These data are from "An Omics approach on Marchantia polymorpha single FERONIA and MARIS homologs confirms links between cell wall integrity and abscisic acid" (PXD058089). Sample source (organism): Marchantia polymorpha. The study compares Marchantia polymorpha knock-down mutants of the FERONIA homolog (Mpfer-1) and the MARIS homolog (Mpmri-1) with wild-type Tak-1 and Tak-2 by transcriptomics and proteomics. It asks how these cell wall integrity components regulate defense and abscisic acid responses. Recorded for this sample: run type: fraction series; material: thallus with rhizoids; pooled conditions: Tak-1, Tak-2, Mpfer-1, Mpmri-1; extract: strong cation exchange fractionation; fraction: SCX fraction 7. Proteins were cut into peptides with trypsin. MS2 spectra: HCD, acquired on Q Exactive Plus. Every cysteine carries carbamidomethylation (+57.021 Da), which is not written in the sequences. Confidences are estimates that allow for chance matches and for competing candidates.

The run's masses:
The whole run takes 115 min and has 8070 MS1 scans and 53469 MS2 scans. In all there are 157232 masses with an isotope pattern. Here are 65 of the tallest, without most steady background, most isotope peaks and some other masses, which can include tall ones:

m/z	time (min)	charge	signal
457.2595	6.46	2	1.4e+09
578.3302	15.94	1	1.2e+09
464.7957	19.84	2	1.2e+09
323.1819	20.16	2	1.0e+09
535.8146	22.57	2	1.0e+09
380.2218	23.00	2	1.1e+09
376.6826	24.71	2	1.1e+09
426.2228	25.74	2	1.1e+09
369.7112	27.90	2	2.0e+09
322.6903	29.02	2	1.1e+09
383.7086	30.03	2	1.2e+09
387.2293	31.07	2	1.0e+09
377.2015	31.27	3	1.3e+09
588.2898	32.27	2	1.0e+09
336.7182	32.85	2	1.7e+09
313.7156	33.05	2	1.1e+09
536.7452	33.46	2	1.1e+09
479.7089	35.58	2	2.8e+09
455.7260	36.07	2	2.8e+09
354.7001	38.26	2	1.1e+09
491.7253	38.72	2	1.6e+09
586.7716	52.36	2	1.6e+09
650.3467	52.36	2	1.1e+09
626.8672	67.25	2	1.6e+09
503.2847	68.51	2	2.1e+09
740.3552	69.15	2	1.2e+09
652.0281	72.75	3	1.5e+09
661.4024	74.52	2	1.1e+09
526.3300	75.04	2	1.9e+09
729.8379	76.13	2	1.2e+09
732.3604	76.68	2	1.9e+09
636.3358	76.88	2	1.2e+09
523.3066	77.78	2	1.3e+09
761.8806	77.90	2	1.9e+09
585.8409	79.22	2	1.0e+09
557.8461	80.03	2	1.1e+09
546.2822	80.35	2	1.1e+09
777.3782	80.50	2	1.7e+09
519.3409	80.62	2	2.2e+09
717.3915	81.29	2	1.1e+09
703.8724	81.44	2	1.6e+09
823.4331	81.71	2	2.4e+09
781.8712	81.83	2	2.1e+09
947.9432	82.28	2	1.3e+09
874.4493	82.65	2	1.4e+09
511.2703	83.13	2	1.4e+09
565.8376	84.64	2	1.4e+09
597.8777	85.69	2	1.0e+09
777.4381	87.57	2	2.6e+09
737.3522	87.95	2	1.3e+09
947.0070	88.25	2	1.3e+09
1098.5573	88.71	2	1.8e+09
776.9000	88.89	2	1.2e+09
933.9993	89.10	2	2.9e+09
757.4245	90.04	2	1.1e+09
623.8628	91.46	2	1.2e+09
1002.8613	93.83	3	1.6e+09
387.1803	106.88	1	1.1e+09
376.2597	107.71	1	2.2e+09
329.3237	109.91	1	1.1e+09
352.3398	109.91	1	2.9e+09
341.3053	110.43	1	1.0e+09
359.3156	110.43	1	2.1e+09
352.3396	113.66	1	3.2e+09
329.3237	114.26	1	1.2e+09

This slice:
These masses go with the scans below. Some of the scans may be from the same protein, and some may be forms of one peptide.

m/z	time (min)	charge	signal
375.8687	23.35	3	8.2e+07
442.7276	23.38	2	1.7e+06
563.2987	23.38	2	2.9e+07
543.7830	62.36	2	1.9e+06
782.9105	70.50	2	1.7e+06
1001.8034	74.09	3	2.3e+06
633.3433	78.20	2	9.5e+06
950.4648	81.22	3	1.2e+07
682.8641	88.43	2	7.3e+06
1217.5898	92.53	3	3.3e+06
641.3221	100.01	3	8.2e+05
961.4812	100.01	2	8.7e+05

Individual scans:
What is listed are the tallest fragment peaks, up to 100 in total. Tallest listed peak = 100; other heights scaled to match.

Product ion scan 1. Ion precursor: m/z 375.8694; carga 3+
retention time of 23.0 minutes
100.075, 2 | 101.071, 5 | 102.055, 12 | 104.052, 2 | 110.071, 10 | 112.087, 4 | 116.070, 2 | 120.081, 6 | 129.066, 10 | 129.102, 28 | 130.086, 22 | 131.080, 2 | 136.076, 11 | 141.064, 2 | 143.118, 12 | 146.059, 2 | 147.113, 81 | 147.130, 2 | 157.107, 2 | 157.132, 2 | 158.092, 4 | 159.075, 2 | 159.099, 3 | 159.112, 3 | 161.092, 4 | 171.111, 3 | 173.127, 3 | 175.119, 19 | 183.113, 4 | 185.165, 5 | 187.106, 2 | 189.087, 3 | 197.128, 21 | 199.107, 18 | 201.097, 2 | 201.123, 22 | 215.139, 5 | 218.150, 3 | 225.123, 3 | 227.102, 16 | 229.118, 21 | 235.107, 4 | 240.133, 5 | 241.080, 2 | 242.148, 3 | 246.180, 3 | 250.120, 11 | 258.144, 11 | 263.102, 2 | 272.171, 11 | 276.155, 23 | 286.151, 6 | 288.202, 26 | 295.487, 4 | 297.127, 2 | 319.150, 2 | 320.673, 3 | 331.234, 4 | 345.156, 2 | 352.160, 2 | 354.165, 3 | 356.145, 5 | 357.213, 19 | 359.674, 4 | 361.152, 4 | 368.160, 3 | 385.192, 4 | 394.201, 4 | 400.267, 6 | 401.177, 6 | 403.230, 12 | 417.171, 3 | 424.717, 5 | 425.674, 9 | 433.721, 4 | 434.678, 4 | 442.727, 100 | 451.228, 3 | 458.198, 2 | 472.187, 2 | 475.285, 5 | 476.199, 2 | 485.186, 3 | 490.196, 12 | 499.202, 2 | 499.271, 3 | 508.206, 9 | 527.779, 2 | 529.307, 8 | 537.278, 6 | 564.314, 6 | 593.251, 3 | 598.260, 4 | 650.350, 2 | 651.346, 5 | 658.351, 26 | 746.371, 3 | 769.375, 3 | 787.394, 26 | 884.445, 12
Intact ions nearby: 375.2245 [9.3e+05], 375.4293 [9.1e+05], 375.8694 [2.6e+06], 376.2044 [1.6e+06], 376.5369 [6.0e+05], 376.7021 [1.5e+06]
Peptide matches: {"AGLPEEEKPR": 0.99}
Ion assignments: y7²⁺ = 442.727, y5 = 658.351, y6 = 787.394, y1 = 175.119, y7 = 884.445, E immonium = 102.055, y2 = 272.171, b2 = 129.066, y4 = 529.307, y3 = 400.267, int(PEE) = 356.145, a2 = 101.071, R-NH3 immonium = 112.087, y7-H2O²⁺ = 433.721, y7³⁺ = 295.487, y1-NH3 = 158.092, y6-H2O²⁺ = 385.192, y6²⁺ = 394.201, y8²⁺ = 499.271, int(PEEE) = 485.186, b3 = 242.148, y5-H2O²⁺ = 320.673, y9²⁺ = 527.779, y1-H2O = 157.107

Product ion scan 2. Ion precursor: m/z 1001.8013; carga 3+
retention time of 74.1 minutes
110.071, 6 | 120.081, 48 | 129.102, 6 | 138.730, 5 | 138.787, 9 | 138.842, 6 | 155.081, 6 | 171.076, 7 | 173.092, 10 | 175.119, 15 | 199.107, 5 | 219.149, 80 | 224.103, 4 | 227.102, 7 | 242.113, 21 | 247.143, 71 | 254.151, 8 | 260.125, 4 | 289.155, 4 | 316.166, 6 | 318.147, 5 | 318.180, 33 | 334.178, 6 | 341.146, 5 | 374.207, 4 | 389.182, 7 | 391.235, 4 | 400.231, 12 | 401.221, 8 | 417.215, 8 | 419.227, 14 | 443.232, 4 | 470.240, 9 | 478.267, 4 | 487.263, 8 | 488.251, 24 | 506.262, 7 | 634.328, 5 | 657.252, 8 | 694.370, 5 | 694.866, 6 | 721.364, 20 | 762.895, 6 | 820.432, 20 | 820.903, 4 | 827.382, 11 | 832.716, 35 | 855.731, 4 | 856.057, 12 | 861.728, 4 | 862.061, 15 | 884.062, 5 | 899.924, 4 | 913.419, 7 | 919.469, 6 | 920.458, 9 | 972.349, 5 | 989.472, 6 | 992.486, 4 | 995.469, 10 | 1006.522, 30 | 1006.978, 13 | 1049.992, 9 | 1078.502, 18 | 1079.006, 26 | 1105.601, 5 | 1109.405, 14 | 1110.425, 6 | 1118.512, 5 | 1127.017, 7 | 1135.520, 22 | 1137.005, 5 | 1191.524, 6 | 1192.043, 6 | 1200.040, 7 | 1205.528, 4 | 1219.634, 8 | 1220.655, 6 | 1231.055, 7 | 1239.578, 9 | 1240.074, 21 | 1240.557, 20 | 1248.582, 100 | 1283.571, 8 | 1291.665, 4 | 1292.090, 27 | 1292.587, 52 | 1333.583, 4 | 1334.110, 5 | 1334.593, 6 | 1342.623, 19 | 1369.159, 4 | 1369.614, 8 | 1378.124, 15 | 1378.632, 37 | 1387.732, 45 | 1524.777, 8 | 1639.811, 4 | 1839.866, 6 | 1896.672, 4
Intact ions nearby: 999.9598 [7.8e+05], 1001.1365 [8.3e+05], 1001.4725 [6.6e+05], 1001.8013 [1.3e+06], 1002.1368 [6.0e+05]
Peptide matches: {"FVATSPENGSGDAEDHPANVSVVSFSPQR as its M+2 isotope": 0.99}
Ion assignments: y24²⁺ = 1248.582, a2 = 219.149, b2 = 247.143, b26-H2O²⁺ = 1292.587, F immonium = 120.081, y13 = 1387.732, y27²⁺ isotope = 1378.632, b3 = 318.180, y9 = 1006.522, y25²⁺ = 1292.090, y21²⁺ isotope = 1079.006, b5-H2O = 488.251, y22²⁺ = 1135.520, y24-NH3²⁺ = 1240.074, int(ATS-H2O) = 242.113, y7 = 820.432, y6 = 721.364, y26²⁺ = 1342.623, y21²⁺ = 1078.502, y1 = 175.119, y27²⁺ = 1378.124, b4 = 419.227, y3 = 400.231, prec-NH3³⁺ = 995.469, int(AT) = 173.092, y4-NH3 = 470.240, y17²⁺ = 920.458, y20²⁺ = 1049.992, y24-H2O²⁺ = 1239.578, y11 = 1219.634, y27-NH3²⁺ = 1369.614, y25-NH3²⁺ = 1283.571, y14 = 1524.777, b4-H2O = 401.221, y4 = 487.263, b5 = 506.262, int(PE) = 227.102, y23²⁺ = 1200.040, y22-NH3²⁺ = 1127.017, y14²⁺ = 762.895, y17 = 1839.866, H immonium = 110.071, y13²⁺ isotope = 694.866, y23-NH3²⁺ = 1191.524, int(VSF) = 334.178, int(VSF-H2O) = 316.166, int(AT-H2O) = 155.081, y10 = 1105.601, y5 = 634.328, y13²⁺ = 694.370, y26-NH3²⁺ = 1334.110, int(PE-CO) = 199.107, int(PEN) = 341.146, y15 = 1639.811, a4 = 391.235, int(ATS) = 260.125, a5 = 478.267, y26-H2O²⁺ = 1333.583

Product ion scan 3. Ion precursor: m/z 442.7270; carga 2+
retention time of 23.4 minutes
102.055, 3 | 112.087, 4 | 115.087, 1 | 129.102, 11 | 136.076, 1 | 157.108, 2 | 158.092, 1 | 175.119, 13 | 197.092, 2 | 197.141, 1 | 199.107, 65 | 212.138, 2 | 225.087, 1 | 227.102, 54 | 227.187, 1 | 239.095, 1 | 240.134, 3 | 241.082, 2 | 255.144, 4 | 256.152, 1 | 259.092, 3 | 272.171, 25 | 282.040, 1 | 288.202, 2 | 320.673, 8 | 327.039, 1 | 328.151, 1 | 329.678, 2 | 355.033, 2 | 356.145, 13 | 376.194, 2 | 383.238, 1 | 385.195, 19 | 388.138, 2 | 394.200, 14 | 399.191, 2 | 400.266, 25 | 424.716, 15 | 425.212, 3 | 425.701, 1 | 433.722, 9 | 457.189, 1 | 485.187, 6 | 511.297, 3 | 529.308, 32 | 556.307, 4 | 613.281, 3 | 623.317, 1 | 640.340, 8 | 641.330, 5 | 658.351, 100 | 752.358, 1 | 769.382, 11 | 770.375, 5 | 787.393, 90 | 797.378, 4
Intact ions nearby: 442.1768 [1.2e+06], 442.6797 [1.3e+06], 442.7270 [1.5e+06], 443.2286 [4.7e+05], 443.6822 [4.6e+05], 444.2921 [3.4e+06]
Compared with scan 1, this peptide measures about 241.15 Da lighter. The two peak together, so the shorter may have broken off the longer in the ion source. Recurring here: scan 1's y1, y2, y3, y4, y5, y6 and y6²⁺.
Peptide matches: {"PEEEKPR": 0.99}
Ion assignments: y5 = 658.351, y6 = 787.393, a2 = 199.107, b2 = 227.102, y4 = 529.308, y3 = 400.266, y2 = 272.171, y6-H2O²⁺ = 385.195, y6²⁺ = 394.200, b3 = 356.145, y1 = 175.119, y6-H2O = 769.382, prec-H2O²⁺ = 433.722, y5-H2O²⁺ = 320.673, y5-H2O = 640.340, b4 = 485.187, y5-NH3 = 641.330, R-NH3 immonium = 112.087, y2-NH3 = 255.144, E immonium = 102.055, int(EE) = 259.092, b5 = 613.281, y4-H2O = 511.297, y5²⁺ = 329.678, int(EE-H2O) = 241.082, y1-H2O = 157.108, y3-NH3 = 383.238, a3 = 328.151, a4 = 457.189, y1-NH3 = 158.092, y4-H2O²⁺ = 256.152

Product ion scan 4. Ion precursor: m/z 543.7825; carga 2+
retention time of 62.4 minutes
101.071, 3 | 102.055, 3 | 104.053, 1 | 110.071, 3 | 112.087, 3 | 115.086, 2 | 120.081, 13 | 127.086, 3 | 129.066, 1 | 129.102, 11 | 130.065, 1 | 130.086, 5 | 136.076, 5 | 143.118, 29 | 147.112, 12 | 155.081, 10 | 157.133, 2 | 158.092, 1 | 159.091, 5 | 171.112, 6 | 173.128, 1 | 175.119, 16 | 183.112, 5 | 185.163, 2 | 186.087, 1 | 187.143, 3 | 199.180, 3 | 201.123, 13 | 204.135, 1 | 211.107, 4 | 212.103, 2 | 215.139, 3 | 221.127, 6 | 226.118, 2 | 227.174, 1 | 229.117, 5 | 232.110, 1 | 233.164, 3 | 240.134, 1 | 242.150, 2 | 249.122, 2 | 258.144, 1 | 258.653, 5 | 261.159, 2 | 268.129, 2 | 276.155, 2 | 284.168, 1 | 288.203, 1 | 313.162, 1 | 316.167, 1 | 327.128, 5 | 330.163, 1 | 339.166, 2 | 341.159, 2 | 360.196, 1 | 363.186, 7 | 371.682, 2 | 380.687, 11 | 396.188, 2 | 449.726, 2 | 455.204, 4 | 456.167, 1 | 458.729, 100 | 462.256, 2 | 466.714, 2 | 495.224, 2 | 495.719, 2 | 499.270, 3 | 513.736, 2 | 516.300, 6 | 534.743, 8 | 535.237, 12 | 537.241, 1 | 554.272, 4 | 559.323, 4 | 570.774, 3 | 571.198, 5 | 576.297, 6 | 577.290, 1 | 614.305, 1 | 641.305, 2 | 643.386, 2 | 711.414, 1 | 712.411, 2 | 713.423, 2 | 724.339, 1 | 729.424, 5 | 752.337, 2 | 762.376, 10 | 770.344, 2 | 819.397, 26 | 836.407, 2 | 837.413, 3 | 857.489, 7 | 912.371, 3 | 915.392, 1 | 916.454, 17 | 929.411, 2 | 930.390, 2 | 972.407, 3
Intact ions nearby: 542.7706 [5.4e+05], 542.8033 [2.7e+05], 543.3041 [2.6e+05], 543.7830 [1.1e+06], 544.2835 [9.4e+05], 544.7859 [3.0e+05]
Peptide matches: {"GLPGWNVSEK": 0.99}
Ion assignments: y8²⁺ = 458.729, a2 = 143.118, y7 = 819.397, y8 = 916.454, y1 = 147.112, y1-H2O = 129.102, y6 = 762.376, int(PG) = 155.081, y3 = 363.186, b2 = 171.112, y5 = 576.297, W immonium = 159.091, y1-NH3 = 130.086, int(PGWNV) = 554.272, int(PGWN) = 455.204, int(PG-CO) = 127.086, E immonium = 102.055, int(PGWNVS) = 641.305, y4 = 462.256, int(PGW) = 341.159, y2 = 276.155, y8-H2O²⁺ = 449.726, y2-H2O = 258.144

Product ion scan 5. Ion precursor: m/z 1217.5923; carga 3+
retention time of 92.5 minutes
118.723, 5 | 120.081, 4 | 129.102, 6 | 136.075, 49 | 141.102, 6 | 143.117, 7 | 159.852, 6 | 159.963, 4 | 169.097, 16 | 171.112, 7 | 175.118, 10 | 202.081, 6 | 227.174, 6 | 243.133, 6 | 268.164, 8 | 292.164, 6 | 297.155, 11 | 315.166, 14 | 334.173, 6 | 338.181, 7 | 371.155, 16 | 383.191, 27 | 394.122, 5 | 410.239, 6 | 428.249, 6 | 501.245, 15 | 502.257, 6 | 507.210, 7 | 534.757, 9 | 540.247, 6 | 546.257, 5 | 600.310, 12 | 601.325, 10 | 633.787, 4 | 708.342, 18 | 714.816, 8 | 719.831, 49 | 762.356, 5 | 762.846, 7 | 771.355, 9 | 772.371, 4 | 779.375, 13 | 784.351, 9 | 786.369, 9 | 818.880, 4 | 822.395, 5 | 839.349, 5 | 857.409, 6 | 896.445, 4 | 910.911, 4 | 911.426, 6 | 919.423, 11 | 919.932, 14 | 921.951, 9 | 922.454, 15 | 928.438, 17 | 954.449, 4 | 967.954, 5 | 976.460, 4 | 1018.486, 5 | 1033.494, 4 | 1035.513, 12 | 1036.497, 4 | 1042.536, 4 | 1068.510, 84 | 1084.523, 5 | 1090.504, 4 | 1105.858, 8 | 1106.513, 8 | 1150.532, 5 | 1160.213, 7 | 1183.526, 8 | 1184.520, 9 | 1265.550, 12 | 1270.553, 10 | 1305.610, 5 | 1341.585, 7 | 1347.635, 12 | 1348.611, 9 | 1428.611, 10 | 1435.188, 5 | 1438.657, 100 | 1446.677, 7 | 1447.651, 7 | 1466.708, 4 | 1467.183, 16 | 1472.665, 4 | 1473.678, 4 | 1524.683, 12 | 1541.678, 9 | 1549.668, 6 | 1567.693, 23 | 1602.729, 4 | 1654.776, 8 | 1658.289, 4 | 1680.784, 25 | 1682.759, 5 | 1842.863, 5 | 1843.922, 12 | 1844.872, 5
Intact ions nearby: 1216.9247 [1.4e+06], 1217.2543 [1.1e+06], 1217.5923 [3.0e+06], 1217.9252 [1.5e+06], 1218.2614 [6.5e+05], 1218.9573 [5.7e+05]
Peptide matches: {"SVYKDQTNVDDYLINSILEPASDPNAGEVYYR as its M+2 isotope": 0.90}
Ion assignments: y13 = 1438.657, y9 = 1068.510, y13²⁺ = 719.831, Y immonium = 136.075, y15 = 1680.784, y14 = 1567.693, b16²⁺ = 928.438, b2-H2O = 169.097, int(PASD) = 371.155, y3 = 501.245, b16-NH3²⁺ = 919.932, int(TNV) = 315.166, b9 = 1035.513, b11 = 1265.550, b13-NH3 = 1524.683, y4 = 600.310, b5²⁺ = 297.155, b8-NH3 = 919.423, y1 = 175.118, y11 = 1270.553, b12 = 1428.611, b13 = 1541.678, y9²⁺ = 534.757, b13²⁺ = 771.355, y6 = 786.369, y24-NH3²⁺ = 1348.611, y14²⁺ = 784.351, y10 isotope = 1184.520, y10 = 1183.526, b12²⁺ = 714.816, b14 = 1654.776, b13-NH3²⁺ = 762.846, y12 = 1341.585, y2 = 338.181, int(DDYL) = 507.210, int(LINS) = 428.249, int(NS) = 202.081, y14-H2O = 1549.668, int(YK) = 292.164, y7 = 857.409, int(LE) = 243.133, int(LI) = 227.174, b13-H2O²⁺ = 762.356, b7 = 822.395, int(DDY) = 394.122, b10 = 1150.532, b9-NH3 = 1018.486, b14-H2O²⁺ = 818.880, b17-NH3²⁺ = 976.460

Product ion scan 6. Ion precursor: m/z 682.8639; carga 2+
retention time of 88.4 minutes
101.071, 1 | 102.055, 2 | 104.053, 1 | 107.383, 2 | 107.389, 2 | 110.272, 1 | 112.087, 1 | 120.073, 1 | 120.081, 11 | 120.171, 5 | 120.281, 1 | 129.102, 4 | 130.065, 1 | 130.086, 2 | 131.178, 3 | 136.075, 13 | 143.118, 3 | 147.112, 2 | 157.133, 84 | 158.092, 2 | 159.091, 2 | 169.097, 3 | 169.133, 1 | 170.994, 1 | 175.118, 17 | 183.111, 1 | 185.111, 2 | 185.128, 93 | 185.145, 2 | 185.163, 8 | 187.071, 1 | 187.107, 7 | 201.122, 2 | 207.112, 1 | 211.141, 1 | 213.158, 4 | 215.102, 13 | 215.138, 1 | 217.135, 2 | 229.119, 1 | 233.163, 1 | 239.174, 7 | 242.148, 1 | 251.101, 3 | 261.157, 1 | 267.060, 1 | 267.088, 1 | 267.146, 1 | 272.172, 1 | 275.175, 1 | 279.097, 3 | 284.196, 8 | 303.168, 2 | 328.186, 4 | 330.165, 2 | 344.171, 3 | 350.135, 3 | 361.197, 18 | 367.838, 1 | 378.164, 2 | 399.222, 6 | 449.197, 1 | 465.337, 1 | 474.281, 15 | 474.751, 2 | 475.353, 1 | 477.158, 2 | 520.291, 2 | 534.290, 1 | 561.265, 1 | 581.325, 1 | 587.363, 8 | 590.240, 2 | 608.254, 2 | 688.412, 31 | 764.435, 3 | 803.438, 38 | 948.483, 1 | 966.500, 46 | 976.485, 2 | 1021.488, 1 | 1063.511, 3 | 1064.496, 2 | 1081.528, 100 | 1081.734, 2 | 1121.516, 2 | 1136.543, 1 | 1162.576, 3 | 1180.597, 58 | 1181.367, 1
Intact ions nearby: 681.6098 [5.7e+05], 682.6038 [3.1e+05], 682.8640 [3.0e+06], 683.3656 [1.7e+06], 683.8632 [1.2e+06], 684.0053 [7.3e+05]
Peptide matches: {"ALVDYDTLLWR": 0.99}
Ion assignments: y8 = 1081.528, b2 = 185.128, a2 = 157.133, y9 = 1180.597, y7 = 966.500, y6 = 803.438, y5 = 688.412, y2 = 361.197, y1 = 175.118, y3 = 474.281, Y immonium = 136.075, int(VD) = 215.102, int(LV-CO) = 185.163, b3 = 284.196, y4 = 587.363, int(VD-CO) = 187.107, b4 = 399.222, int(LV) = 213.158, int(LVD) = 328.186, y9-H2O = 1162.576, int(DY-CO) = 251.101, y8-H2O = 1063.511, int(DY) = 279.097, y2-NH3 = 344.171, y1-NH3 = 158.092, W immonium = 159.091, int(VDY) = 378.164, y7-H2O²⁺ = 474.751, int(DTL) = 330.165, y8-NH3 = 1064.496, y7-H2O = 948.483, int(TL) = 215.138, R-NH3 immonium = 112.087

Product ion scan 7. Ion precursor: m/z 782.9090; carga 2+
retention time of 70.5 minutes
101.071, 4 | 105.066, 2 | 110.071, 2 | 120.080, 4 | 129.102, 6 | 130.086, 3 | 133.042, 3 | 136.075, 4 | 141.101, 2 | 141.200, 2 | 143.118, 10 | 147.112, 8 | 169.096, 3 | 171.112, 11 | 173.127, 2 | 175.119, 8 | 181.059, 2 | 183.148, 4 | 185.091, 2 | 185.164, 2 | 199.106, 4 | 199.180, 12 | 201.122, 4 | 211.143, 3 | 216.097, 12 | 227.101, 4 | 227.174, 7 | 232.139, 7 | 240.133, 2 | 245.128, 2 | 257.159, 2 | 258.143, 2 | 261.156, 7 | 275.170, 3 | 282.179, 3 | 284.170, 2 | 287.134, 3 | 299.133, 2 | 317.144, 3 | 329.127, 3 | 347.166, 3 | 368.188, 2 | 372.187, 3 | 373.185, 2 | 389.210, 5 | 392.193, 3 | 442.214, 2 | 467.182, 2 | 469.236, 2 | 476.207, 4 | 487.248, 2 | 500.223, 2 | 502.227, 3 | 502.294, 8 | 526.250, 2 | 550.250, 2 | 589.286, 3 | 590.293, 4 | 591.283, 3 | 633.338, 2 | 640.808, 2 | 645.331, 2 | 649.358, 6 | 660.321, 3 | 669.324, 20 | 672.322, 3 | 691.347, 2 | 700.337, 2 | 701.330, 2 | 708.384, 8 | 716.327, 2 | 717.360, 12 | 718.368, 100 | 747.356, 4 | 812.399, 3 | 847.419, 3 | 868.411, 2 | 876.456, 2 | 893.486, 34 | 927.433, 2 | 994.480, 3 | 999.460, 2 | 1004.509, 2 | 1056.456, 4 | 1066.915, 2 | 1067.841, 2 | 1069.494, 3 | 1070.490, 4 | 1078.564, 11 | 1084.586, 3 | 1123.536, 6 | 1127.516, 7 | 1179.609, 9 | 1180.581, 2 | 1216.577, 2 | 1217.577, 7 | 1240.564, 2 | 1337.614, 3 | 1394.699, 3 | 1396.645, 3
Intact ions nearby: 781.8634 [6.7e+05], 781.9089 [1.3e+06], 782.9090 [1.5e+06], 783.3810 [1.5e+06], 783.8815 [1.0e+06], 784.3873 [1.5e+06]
Peptide matches: {"AVSQTGQPFFLQNK": 0.99}
Ion assignments: y7 = 893.486, b2 = 171.112, y9 = 1078.564, a2 = 143.118, y10 = 1179.609, y1 = 147.112, y4 = 502.294, y2 = 261.156, y1-H2O = 129.102, y5 = 649.358, y3 = 389.210, F immonium = 120.080, Q immonium = 101.071, int(SQT) = 317.144, y1-NH3 = 130.086, int(QTG) = 287.134, y12 = 1394.699, int(PFF) = 392.193, y3-NH3 = 372.187, b7 = 672.322, b3 = 258.143, y7-NH3 = 876.456, y11-H2O²⁺ = 645.331, y8-NH3 = 1004.509, int(PFFLQ) = 633.338, b5-H2O = 469.236, b5 = 487.248, int(QPF) = 373.185, b3-H2O = 240.133, int(SQT-H2O) = 299.133, b4-H2O = 368.188

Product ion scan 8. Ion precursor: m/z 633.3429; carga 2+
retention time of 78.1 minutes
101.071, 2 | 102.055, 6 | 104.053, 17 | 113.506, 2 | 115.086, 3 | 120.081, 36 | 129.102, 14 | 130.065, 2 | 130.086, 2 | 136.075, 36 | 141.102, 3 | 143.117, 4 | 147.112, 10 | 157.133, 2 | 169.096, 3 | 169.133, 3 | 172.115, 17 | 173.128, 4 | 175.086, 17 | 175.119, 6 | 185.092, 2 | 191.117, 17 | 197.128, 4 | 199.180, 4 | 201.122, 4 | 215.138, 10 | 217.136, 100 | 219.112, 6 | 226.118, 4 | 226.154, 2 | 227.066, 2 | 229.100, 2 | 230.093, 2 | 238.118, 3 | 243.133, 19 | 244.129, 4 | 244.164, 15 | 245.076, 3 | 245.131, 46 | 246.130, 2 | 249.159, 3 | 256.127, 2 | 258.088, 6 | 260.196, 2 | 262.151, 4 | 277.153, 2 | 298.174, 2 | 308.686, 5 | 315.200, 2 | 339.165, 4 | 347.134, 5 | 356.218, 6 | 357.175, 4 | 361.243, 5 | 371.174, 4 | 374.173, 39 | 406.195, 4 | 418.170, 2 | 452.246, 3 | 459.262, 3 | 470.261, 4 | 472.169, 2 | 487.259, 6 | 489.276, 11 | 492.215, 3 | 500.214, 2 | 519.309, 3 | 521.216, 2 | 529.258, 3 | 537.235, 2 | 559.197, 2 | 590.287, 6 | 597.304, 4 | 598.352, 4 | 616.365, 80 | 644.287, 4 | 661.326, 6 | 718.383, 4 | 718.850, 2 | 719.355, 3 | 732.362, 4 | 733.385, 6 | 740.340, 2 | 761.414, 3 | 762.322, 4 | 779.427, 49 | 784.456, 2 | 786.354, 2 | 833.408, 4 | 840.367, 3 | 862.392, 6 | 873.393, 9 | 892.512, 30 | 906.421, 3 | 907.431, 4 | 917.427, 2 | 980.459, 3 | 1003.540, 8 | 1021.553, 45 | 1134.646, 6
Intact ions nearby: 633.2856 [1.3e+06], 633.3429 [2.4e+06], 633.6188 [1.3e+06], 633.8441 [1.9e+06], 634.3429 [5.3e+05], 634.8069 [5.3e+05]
Peptide matches: {"MLELYPSATLK": 0.99}
Ion assignments: a2 = 217.136, y6 = 616.365, y7 = 779.427, b2 = 245.131, y9 = 1021.553, b3 = 374.173, Y immonium = 136.075, y8 = 892.512, int(LE) = 243.133, M immonium = 104.053, y1-H2O = 129.102, int(TL) = 215.138, y1 = 147.112, y9-H2O = 1003.540, E immonium = 102.055, y10 = 1134.646, b4 = 487.259, int(LEL) = 356.218, y6²⁺ = 308.686, y3 = 361.243, int(TL-H2O) = 197.128, int(PSATL) = 470.261, int(PSAT) = 357.175, y6-H2O = 598.352, int(ELY) = 406.195, y5 = 519.309, int(LY-CO) = 249.159, a4 = 459.262, y7-H2O = 761.414, int(PSA-H2O) = 238.118, int(PSA) = 256.127, int(LY) = 277.153, int(PS) = 185.092, y1-NH3 = 130.086, y2 = 260.196

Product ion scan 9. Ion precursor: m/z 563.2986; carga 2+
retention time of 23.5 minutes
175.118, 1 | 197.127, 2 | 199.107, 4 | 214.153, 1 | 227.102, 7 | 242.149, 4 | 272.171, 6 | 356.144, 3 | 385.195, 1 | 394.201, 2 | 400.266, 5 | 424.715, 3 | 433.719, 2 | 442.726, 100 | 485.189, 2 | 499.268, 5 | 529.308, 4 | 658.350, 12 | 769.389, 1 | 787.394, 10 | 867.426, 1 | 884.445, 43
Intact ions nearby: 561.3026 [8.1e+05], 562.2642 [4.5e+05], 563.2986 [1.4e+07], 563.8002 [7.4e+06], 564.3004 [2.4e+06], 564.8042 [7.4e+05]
Same neutral mass as scan 1, in a different charge state and at about the same time. Shared peaks include that scan's y3, y4, y5, y6, y6²⁺, y7, y7²⁺ and y8²⁺.
Peptide matches: {"AGLPEEEKPR": 0.99}
Ion assignments: y7²⁺ = 442.726, y7 = 884.445, y5 = 658.350, y6 = 787.394, int(PE) = 227.102, y2 = 272.171, y8²⁺ = 499.268, y3 = 400.266, b3 = 242.149, int(PE-CO) = 199.107, y4 = 529.308, int(PEE) = 356.144, y6²⁺ = 394.201, y7-H2O²⁺ = 433.719, int(PEEE) = 485.189, y6-H2O = 769.389, y1 = 175.118, a3 = 214.153, y6-H2O²⁺ = 385.195, y7-NH3 = 867.426

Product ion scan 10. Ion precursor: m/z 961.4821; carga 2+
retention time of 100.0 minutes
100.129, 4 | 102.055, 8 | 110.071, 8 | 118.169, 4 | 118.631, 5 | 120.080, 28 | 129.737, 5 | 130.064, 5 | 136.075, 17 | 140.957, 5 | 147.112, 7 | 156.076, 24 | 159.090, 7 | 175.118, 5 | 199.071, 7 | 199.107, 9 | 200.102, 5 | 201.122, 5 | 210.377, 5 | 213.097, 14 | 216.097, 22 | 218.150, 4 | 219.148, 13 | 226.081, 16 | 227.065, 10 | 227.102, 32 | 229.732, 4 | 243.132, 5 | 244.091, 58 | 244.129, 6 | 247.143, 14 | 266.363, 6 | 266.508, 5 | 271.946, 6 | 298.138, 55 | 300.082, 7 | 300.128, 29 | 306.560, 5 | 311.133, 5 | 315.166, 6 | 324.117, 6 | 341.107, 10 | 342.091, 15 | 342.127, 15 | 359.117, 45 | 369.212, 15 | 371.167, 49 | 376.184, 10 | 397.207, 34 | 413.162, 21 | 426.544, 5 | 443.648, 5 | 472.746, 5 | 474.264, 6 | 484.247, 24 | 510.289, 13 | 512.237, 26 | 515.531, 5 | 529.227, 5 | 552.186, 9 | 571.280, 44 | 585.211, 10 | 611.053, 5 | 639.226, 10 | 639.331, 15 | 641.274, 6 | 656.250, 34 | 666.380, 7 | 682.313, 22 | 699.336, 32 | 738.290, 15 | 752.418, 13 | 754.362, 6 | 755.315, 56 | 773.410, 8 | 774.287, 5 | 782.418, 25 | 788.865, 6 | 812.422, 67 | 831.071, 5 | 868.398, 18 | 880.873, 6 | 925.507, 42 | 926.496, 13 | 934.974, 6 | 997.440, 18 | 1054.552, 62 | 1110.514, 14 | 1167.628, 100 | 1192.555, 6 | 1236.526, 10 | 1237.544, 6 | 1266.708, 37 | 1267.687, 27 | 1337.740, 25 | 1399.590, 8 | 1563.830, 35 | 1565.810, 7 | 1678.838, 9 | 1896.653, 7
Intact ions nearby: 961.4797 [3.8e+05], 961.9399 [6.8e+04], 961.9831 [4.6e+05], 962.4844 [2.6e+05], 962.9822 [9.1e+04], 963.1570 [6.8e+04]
Peptide matches: {"NEDPEAVLEIIQSIASGH": 0.99}
Ion assignments: y11 = 1167.628, y8 = 812.422, y10 = 1054.552, b2 = 244.091, b7 = 755.315, int(PEA) = 298.138, y4 = 371.167, b3 = 359.117, y6 = 571.280, y9 = 925.507, y12 = 1266.708, y15 = 1563.830, int(PEAV) = 397.207, b6 = 656.250, int(PE) = 227.102, y7 = 699.336, y3 = 300.128, y15²⁺ = 782.418, y13 = 1337.740, y5 = 484.247, y1 = 156.076, y7-NH3 = 682.313, a2 = 216.097, int(DPEA) = 413.162, b9 = 997.440, b8 = 868.398, b2-H2O = 226.081, b3-NH3 = 342.091, b7-NH3 = 738.290, int(PEAVLE) = 639.331, int(EDP) = 342.127, b10 = 1110.514, y2 = 213.097, int(PEAVL) = 510.289, b5 = 585.211, b6-NH3 = 639.226, b3-H2O = 341.107, b2-NH3 = 227.065, int(PE-CO) = 199.107, y16 = 1678.838, y15-H2O²⁺ = 773.410, E immonium = 102.055, H immonium = 110.071, int(EDP-H2O) = 324.117, int(LE) = 243.132, int(SI) = 201.122

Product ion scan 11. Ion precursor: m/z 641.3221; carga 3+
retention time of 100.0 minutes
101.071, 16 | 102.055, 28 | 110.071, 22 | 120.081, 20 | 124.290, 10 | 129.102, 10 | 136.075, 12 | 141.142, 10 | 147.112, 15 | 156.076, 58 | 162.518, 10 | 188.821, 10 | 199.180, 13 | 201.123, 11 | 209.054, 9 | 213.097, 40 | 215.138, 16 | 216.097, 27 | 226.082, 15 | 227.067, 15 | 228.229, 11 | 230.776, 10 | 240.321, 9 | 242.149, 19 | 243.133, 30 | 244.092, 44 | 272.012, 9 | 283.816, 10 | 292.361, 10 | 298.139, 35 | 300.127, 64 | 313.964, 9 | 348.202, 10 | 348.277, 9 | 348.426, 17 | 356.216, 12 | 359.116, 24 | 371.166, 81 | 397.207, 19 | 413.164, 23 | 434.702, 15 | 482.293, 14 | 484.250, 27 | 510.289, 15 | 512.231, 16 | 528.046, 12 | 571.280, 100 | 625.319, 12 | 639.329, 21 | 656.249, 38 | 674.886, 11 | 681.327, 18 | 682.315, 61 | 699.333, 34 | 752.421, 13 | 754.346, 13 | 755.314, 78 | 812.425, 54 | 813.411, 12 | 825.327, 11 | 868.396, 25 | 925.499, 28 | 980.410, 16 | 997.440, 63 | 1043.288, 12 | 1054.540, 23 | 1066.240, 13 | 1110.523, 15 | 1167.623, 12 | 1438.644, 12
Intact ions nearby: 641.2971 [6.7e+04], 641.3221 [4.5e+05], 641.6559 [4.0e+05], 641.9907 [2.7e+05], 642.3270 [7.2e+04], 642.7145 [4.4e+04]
Same neutral mass as scan 10, in a different charge state and at about the same time. The peaks in common include scan 10's y4, y5, y6, y7, y8, y9, y10 and y11.
Peptide matches: {"NEDPEAVLEIIQSIASGH": 0.99}
Ion assignments: y6 = 571.280, y4 = 371.166, b7 = 755.314, y3 = 300.127, b9 = 997.440, y7-NH3 = 682.315, y1 = 156.076, y8 = 812.425, b2 = 244.092, y2 = 213.097, b6 = 656.249, int(PEA) = 298.139, y7 = 699.333, int(LE) = 243.133, E immonium = 102.055, y9 = 925.499, y5 = 484.250, a2 = 216.097, b8 = 868.396, b3 = 359.116, y10 = 1054.540, int(DPEA) = 413.164, H immonium = 110.071, int(PEAVLE) = 639.329, int(PEAV) = 397.207, int(IQ) = 242.149, y7-H2O = 681.327, b9-NH3 = 980.410, Q immonium = 101.071, int(LE-CO) = 215.138, b2-NH3 = 227.067, b2-H2O = 226.082, b10 = 1110.523, int(PEAVL) = 510.289, y11 = 1167.623, int(LEI) = 356.216, int(SI) = 201.123

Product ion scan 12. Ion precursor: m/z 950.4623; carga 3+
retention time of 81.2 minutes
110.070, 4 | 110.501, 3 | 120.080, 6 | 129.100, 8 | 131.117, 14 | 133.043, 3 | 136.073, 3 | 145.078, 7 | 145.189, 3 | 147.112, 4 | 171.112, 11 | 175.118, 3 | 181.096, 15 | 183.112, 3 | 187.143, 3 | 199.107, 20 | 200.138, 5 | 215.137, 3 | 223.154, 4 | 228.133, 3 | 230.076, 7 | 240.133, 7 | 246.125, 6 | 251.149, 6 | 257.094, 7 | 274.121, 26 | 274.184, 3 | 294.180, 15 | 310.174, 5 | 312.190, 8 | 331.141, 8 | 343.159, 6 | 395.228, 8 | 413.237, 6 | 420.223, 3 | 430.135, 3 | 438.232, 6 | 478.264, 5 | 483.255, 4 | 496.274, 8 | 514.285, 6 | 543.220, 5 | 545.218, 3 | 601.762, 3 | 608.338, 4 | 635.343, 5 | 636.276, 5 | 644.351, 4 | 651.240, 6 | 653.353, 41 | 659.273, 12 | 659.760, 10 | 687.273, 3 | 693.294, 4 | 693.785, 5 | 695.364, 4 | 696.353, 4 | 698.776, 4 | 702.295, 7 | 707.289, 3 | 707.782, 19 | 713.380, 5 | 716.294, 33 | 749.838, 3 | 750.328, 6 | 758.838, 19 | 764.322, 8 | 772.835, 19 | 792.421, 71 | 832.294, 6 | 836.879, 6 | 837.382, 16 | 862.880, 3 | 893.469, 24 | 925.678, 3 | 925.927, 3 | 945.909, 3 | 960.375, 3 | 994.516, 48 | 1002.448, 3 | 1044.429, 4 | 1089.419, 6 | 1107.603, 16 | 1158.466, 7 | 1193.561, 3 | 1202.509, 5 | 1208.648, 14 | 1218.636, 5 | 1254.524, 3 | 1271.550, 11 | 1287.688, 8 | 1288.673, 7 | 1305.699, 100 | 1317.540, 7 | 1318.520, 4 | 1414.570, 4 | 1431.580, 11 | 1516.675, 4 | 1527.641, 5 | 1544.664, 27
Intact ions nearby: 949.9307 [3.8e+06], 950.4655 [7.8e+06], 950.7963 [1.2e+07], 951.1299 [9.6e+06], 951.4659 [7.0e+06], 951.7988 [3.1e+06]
Peptide matches: {"LCGPDCEKELDNIPTITTPSGLQYK": 0.99}
Ion assignments: y12 = 1305.699, y7 = 792.421, y9 = 994.516, y12²⁺ = 653.353, b12²⁺ = 716.294, b13 = 1544.664, b2 = 274.121, y8 = 893.469, int(PT) = 199.107, b13²⁺ = 772.835, b12-NH3²⁺ = 707.782, y10 = 1107.603, int(IPT-H2O) = 294.180, int(PT-H2O) = 181.096, y11 = 1208.648, b11²⁺ = 659.273, b12 = 1431.580, int(GL) = 171.112, int(IPT) = 312.190, y12-H2O = 1287.688, b13-NH3²⁺ = 764.322, y1-H2O = 129.100, b3 = 331.141, b11 = 1317.540, int(DN) = 230.076, y12-NH3 = 1288.673, b9 = 1089.419, a2 = 246.125, y3 = 438.232, b7 = 832.294, int(PTIT) = 413.237, int(LDN) = 343.159, int(PTITT) = 514.285, b5 = 543.220, int(NI-CO) = 200.138, b10 = 1202.509, y2 = 310.174, b13-NH3 = 1527.641, int(PSGLQ) = 483.255, y12-H2O²⁺ = 644.351, y5 = 608.338, y1 = 147.112, y6 = 695.364, a13 = 1516.675, b10²⁺ = 601.762, int(CGPD) = 430.135, int(TI) = 215.137, b12-H2O²⁺ = 707.289, int(NI) = 228.133, int(TI-CO) = 187.143, y3-H2O = 420.223, b9²⁺ = 545.218, b15-H2O²⁺ = 862.880, C(cam) immonium = 133.043, Y immonium = 136.073

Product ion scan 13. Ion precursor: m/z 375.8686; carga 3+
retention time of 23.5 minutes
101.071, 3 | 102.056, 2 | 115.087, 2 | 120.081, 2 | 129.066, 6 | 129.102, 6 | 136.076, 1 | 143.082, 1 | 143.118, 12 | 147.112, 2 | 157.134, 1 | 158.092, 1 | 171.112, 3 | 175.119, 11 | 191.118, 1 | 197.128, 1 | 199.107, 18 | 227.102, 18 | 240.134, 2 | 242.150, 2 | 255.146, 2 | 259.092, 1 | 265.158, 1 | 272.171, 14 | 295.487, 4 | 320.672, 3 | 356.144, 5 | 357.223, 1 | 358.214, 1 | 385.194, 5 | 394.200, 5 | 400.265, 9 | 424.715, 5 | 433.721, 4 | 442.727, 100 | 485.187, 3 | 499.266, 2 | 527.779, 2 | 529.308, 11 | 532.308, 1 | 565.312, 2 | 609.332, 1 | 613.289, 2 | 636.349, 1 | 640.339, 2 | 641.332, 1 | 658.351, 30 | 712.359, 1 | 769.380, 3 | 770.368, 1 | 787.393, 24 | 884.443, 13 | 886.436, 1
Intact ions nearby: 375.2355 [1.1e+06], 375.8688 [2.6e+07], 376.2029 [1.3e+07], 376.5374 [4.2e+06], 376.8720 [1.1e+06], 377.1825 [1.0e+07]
The same neutral mass as scan 9, at another charge and at about the same time. Recurring here: that scan's y3, y4, y5, y6, y6²⁺, y7, y7²⁺ and y8²⁺.
Peptide matches: {"AGLPEEEKPR": 0.99}
Ion assignments: y7²⁺ = 442.727, y5 = 658.351, y6 = 787.393, int(PE-CO) = 199.107, int(PE) = 227.102, y2 = 272.171, y7 = 884.443, int(GL-CO) = 143.118, y4 = 529.308, y1 = 175.119, y3 = 400.265, b2 = 129.066, y6-H2O²⁺ = 385.194, int(PEE) = 356.144, y6²⁺ = 394.200, y7³⁺ = 295.487, y7-H2O²⁺ = 433.721, y5-H2O²⁺ = 320.672, a2 = 101.071, y6-H2O = 769.380, int(GL) = 171.112, int(PEEE) = 485.187, y9²⁺ = 527.779, y5-H2O = 640.339, b3 = 242.150, y8²⁺ = 499.266, E immonium = 102.056, y2-NH3 = 255.146, y6-NH3 = 770.368, int(EE) = 259.092, y1-NH3 = 158.092, y4²⁺ = 265.158

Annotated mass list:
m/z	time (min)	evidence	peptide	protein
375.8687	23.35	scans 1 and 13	AGLPEEEKPR	peptidylprolyl isomerase (A0A176WTR5)
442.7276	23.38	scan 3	PEEEKPR	peptidylprolyl isomerase (A0A176WTR5)
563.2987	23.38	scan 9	AGLPEEEKPR	peptidylprolyl isomerase (A0A176WTR5)
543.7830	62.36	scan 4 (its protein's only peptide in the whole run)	GLPGWNVSEK	Myb/SANT-like DNA-binding domain-containing protein (A0A176VHN9) (rests on one peptide)
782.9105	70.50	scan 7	AVSQTGQPFFLQNK	Probable Ufm1-specific protease (A0A176VHB0)
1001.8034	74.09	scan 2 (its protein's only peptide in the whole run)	FVATSPENGSGDAEDHPANVSVVSFSPQR as its M+2 isotope	Myb/SANT-like DNA-binding domain-containing protein (A0A176VHN9) (rests on one peptide)
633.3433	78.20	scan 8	MLELYPSATLK	AB hydrolase-1 domain-containing protein (A0A176WS10)
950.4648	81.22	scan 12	LCGPDCEKELDNIPTITTPSGLQYK	peptidylprolyl isomerase (A0A176WTR5)
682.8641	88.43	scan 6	ALVDYDTLLWR	AB hydrolase-1 domain-containing protein (A0A176WS10)
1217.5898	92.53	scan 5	SVYKDQTNVDDYLINSILEPASDPNAGEVYYR as its M+2 isotope	AB hydrolase-1 domain-containing protein (A0A176WS10)
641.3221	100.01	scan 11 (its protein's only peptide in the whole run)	NEDPEAVLEIIQSIASGH	BTB domain-containing protein (A0A176WKS0) (rests on one peptide)
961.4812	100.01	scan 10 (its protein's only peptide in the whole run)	NEDPEAVLEIIQSIASGH	BTB domain-containing protein (A0A176WKS0) (rests on one peptide)

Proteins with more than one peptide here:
- Scans 1, 3, 9, 12 and 13: 3 peptides of peptidylprolyl isomerase (AXG93_93s1200, A0A176WTR5). These scans cover residues 81-115 of its 228 residues.
- Scans 2 and 4: 2 peptides of Myb/SANT-like DNA-binding domain-containing protein (AXG93_544s1000, A0A176VHN9). These scans cover residues 179-207 and 380-389 of its 457 residues.
- Scans 5, 6 and 8: 3 peptides of AB hydrolase-1 domain-containing protein (AXG93_4491s1130, A0A176WS10). These scans cover residues 218-228, 335-366 and 411-421 of its 455 residues.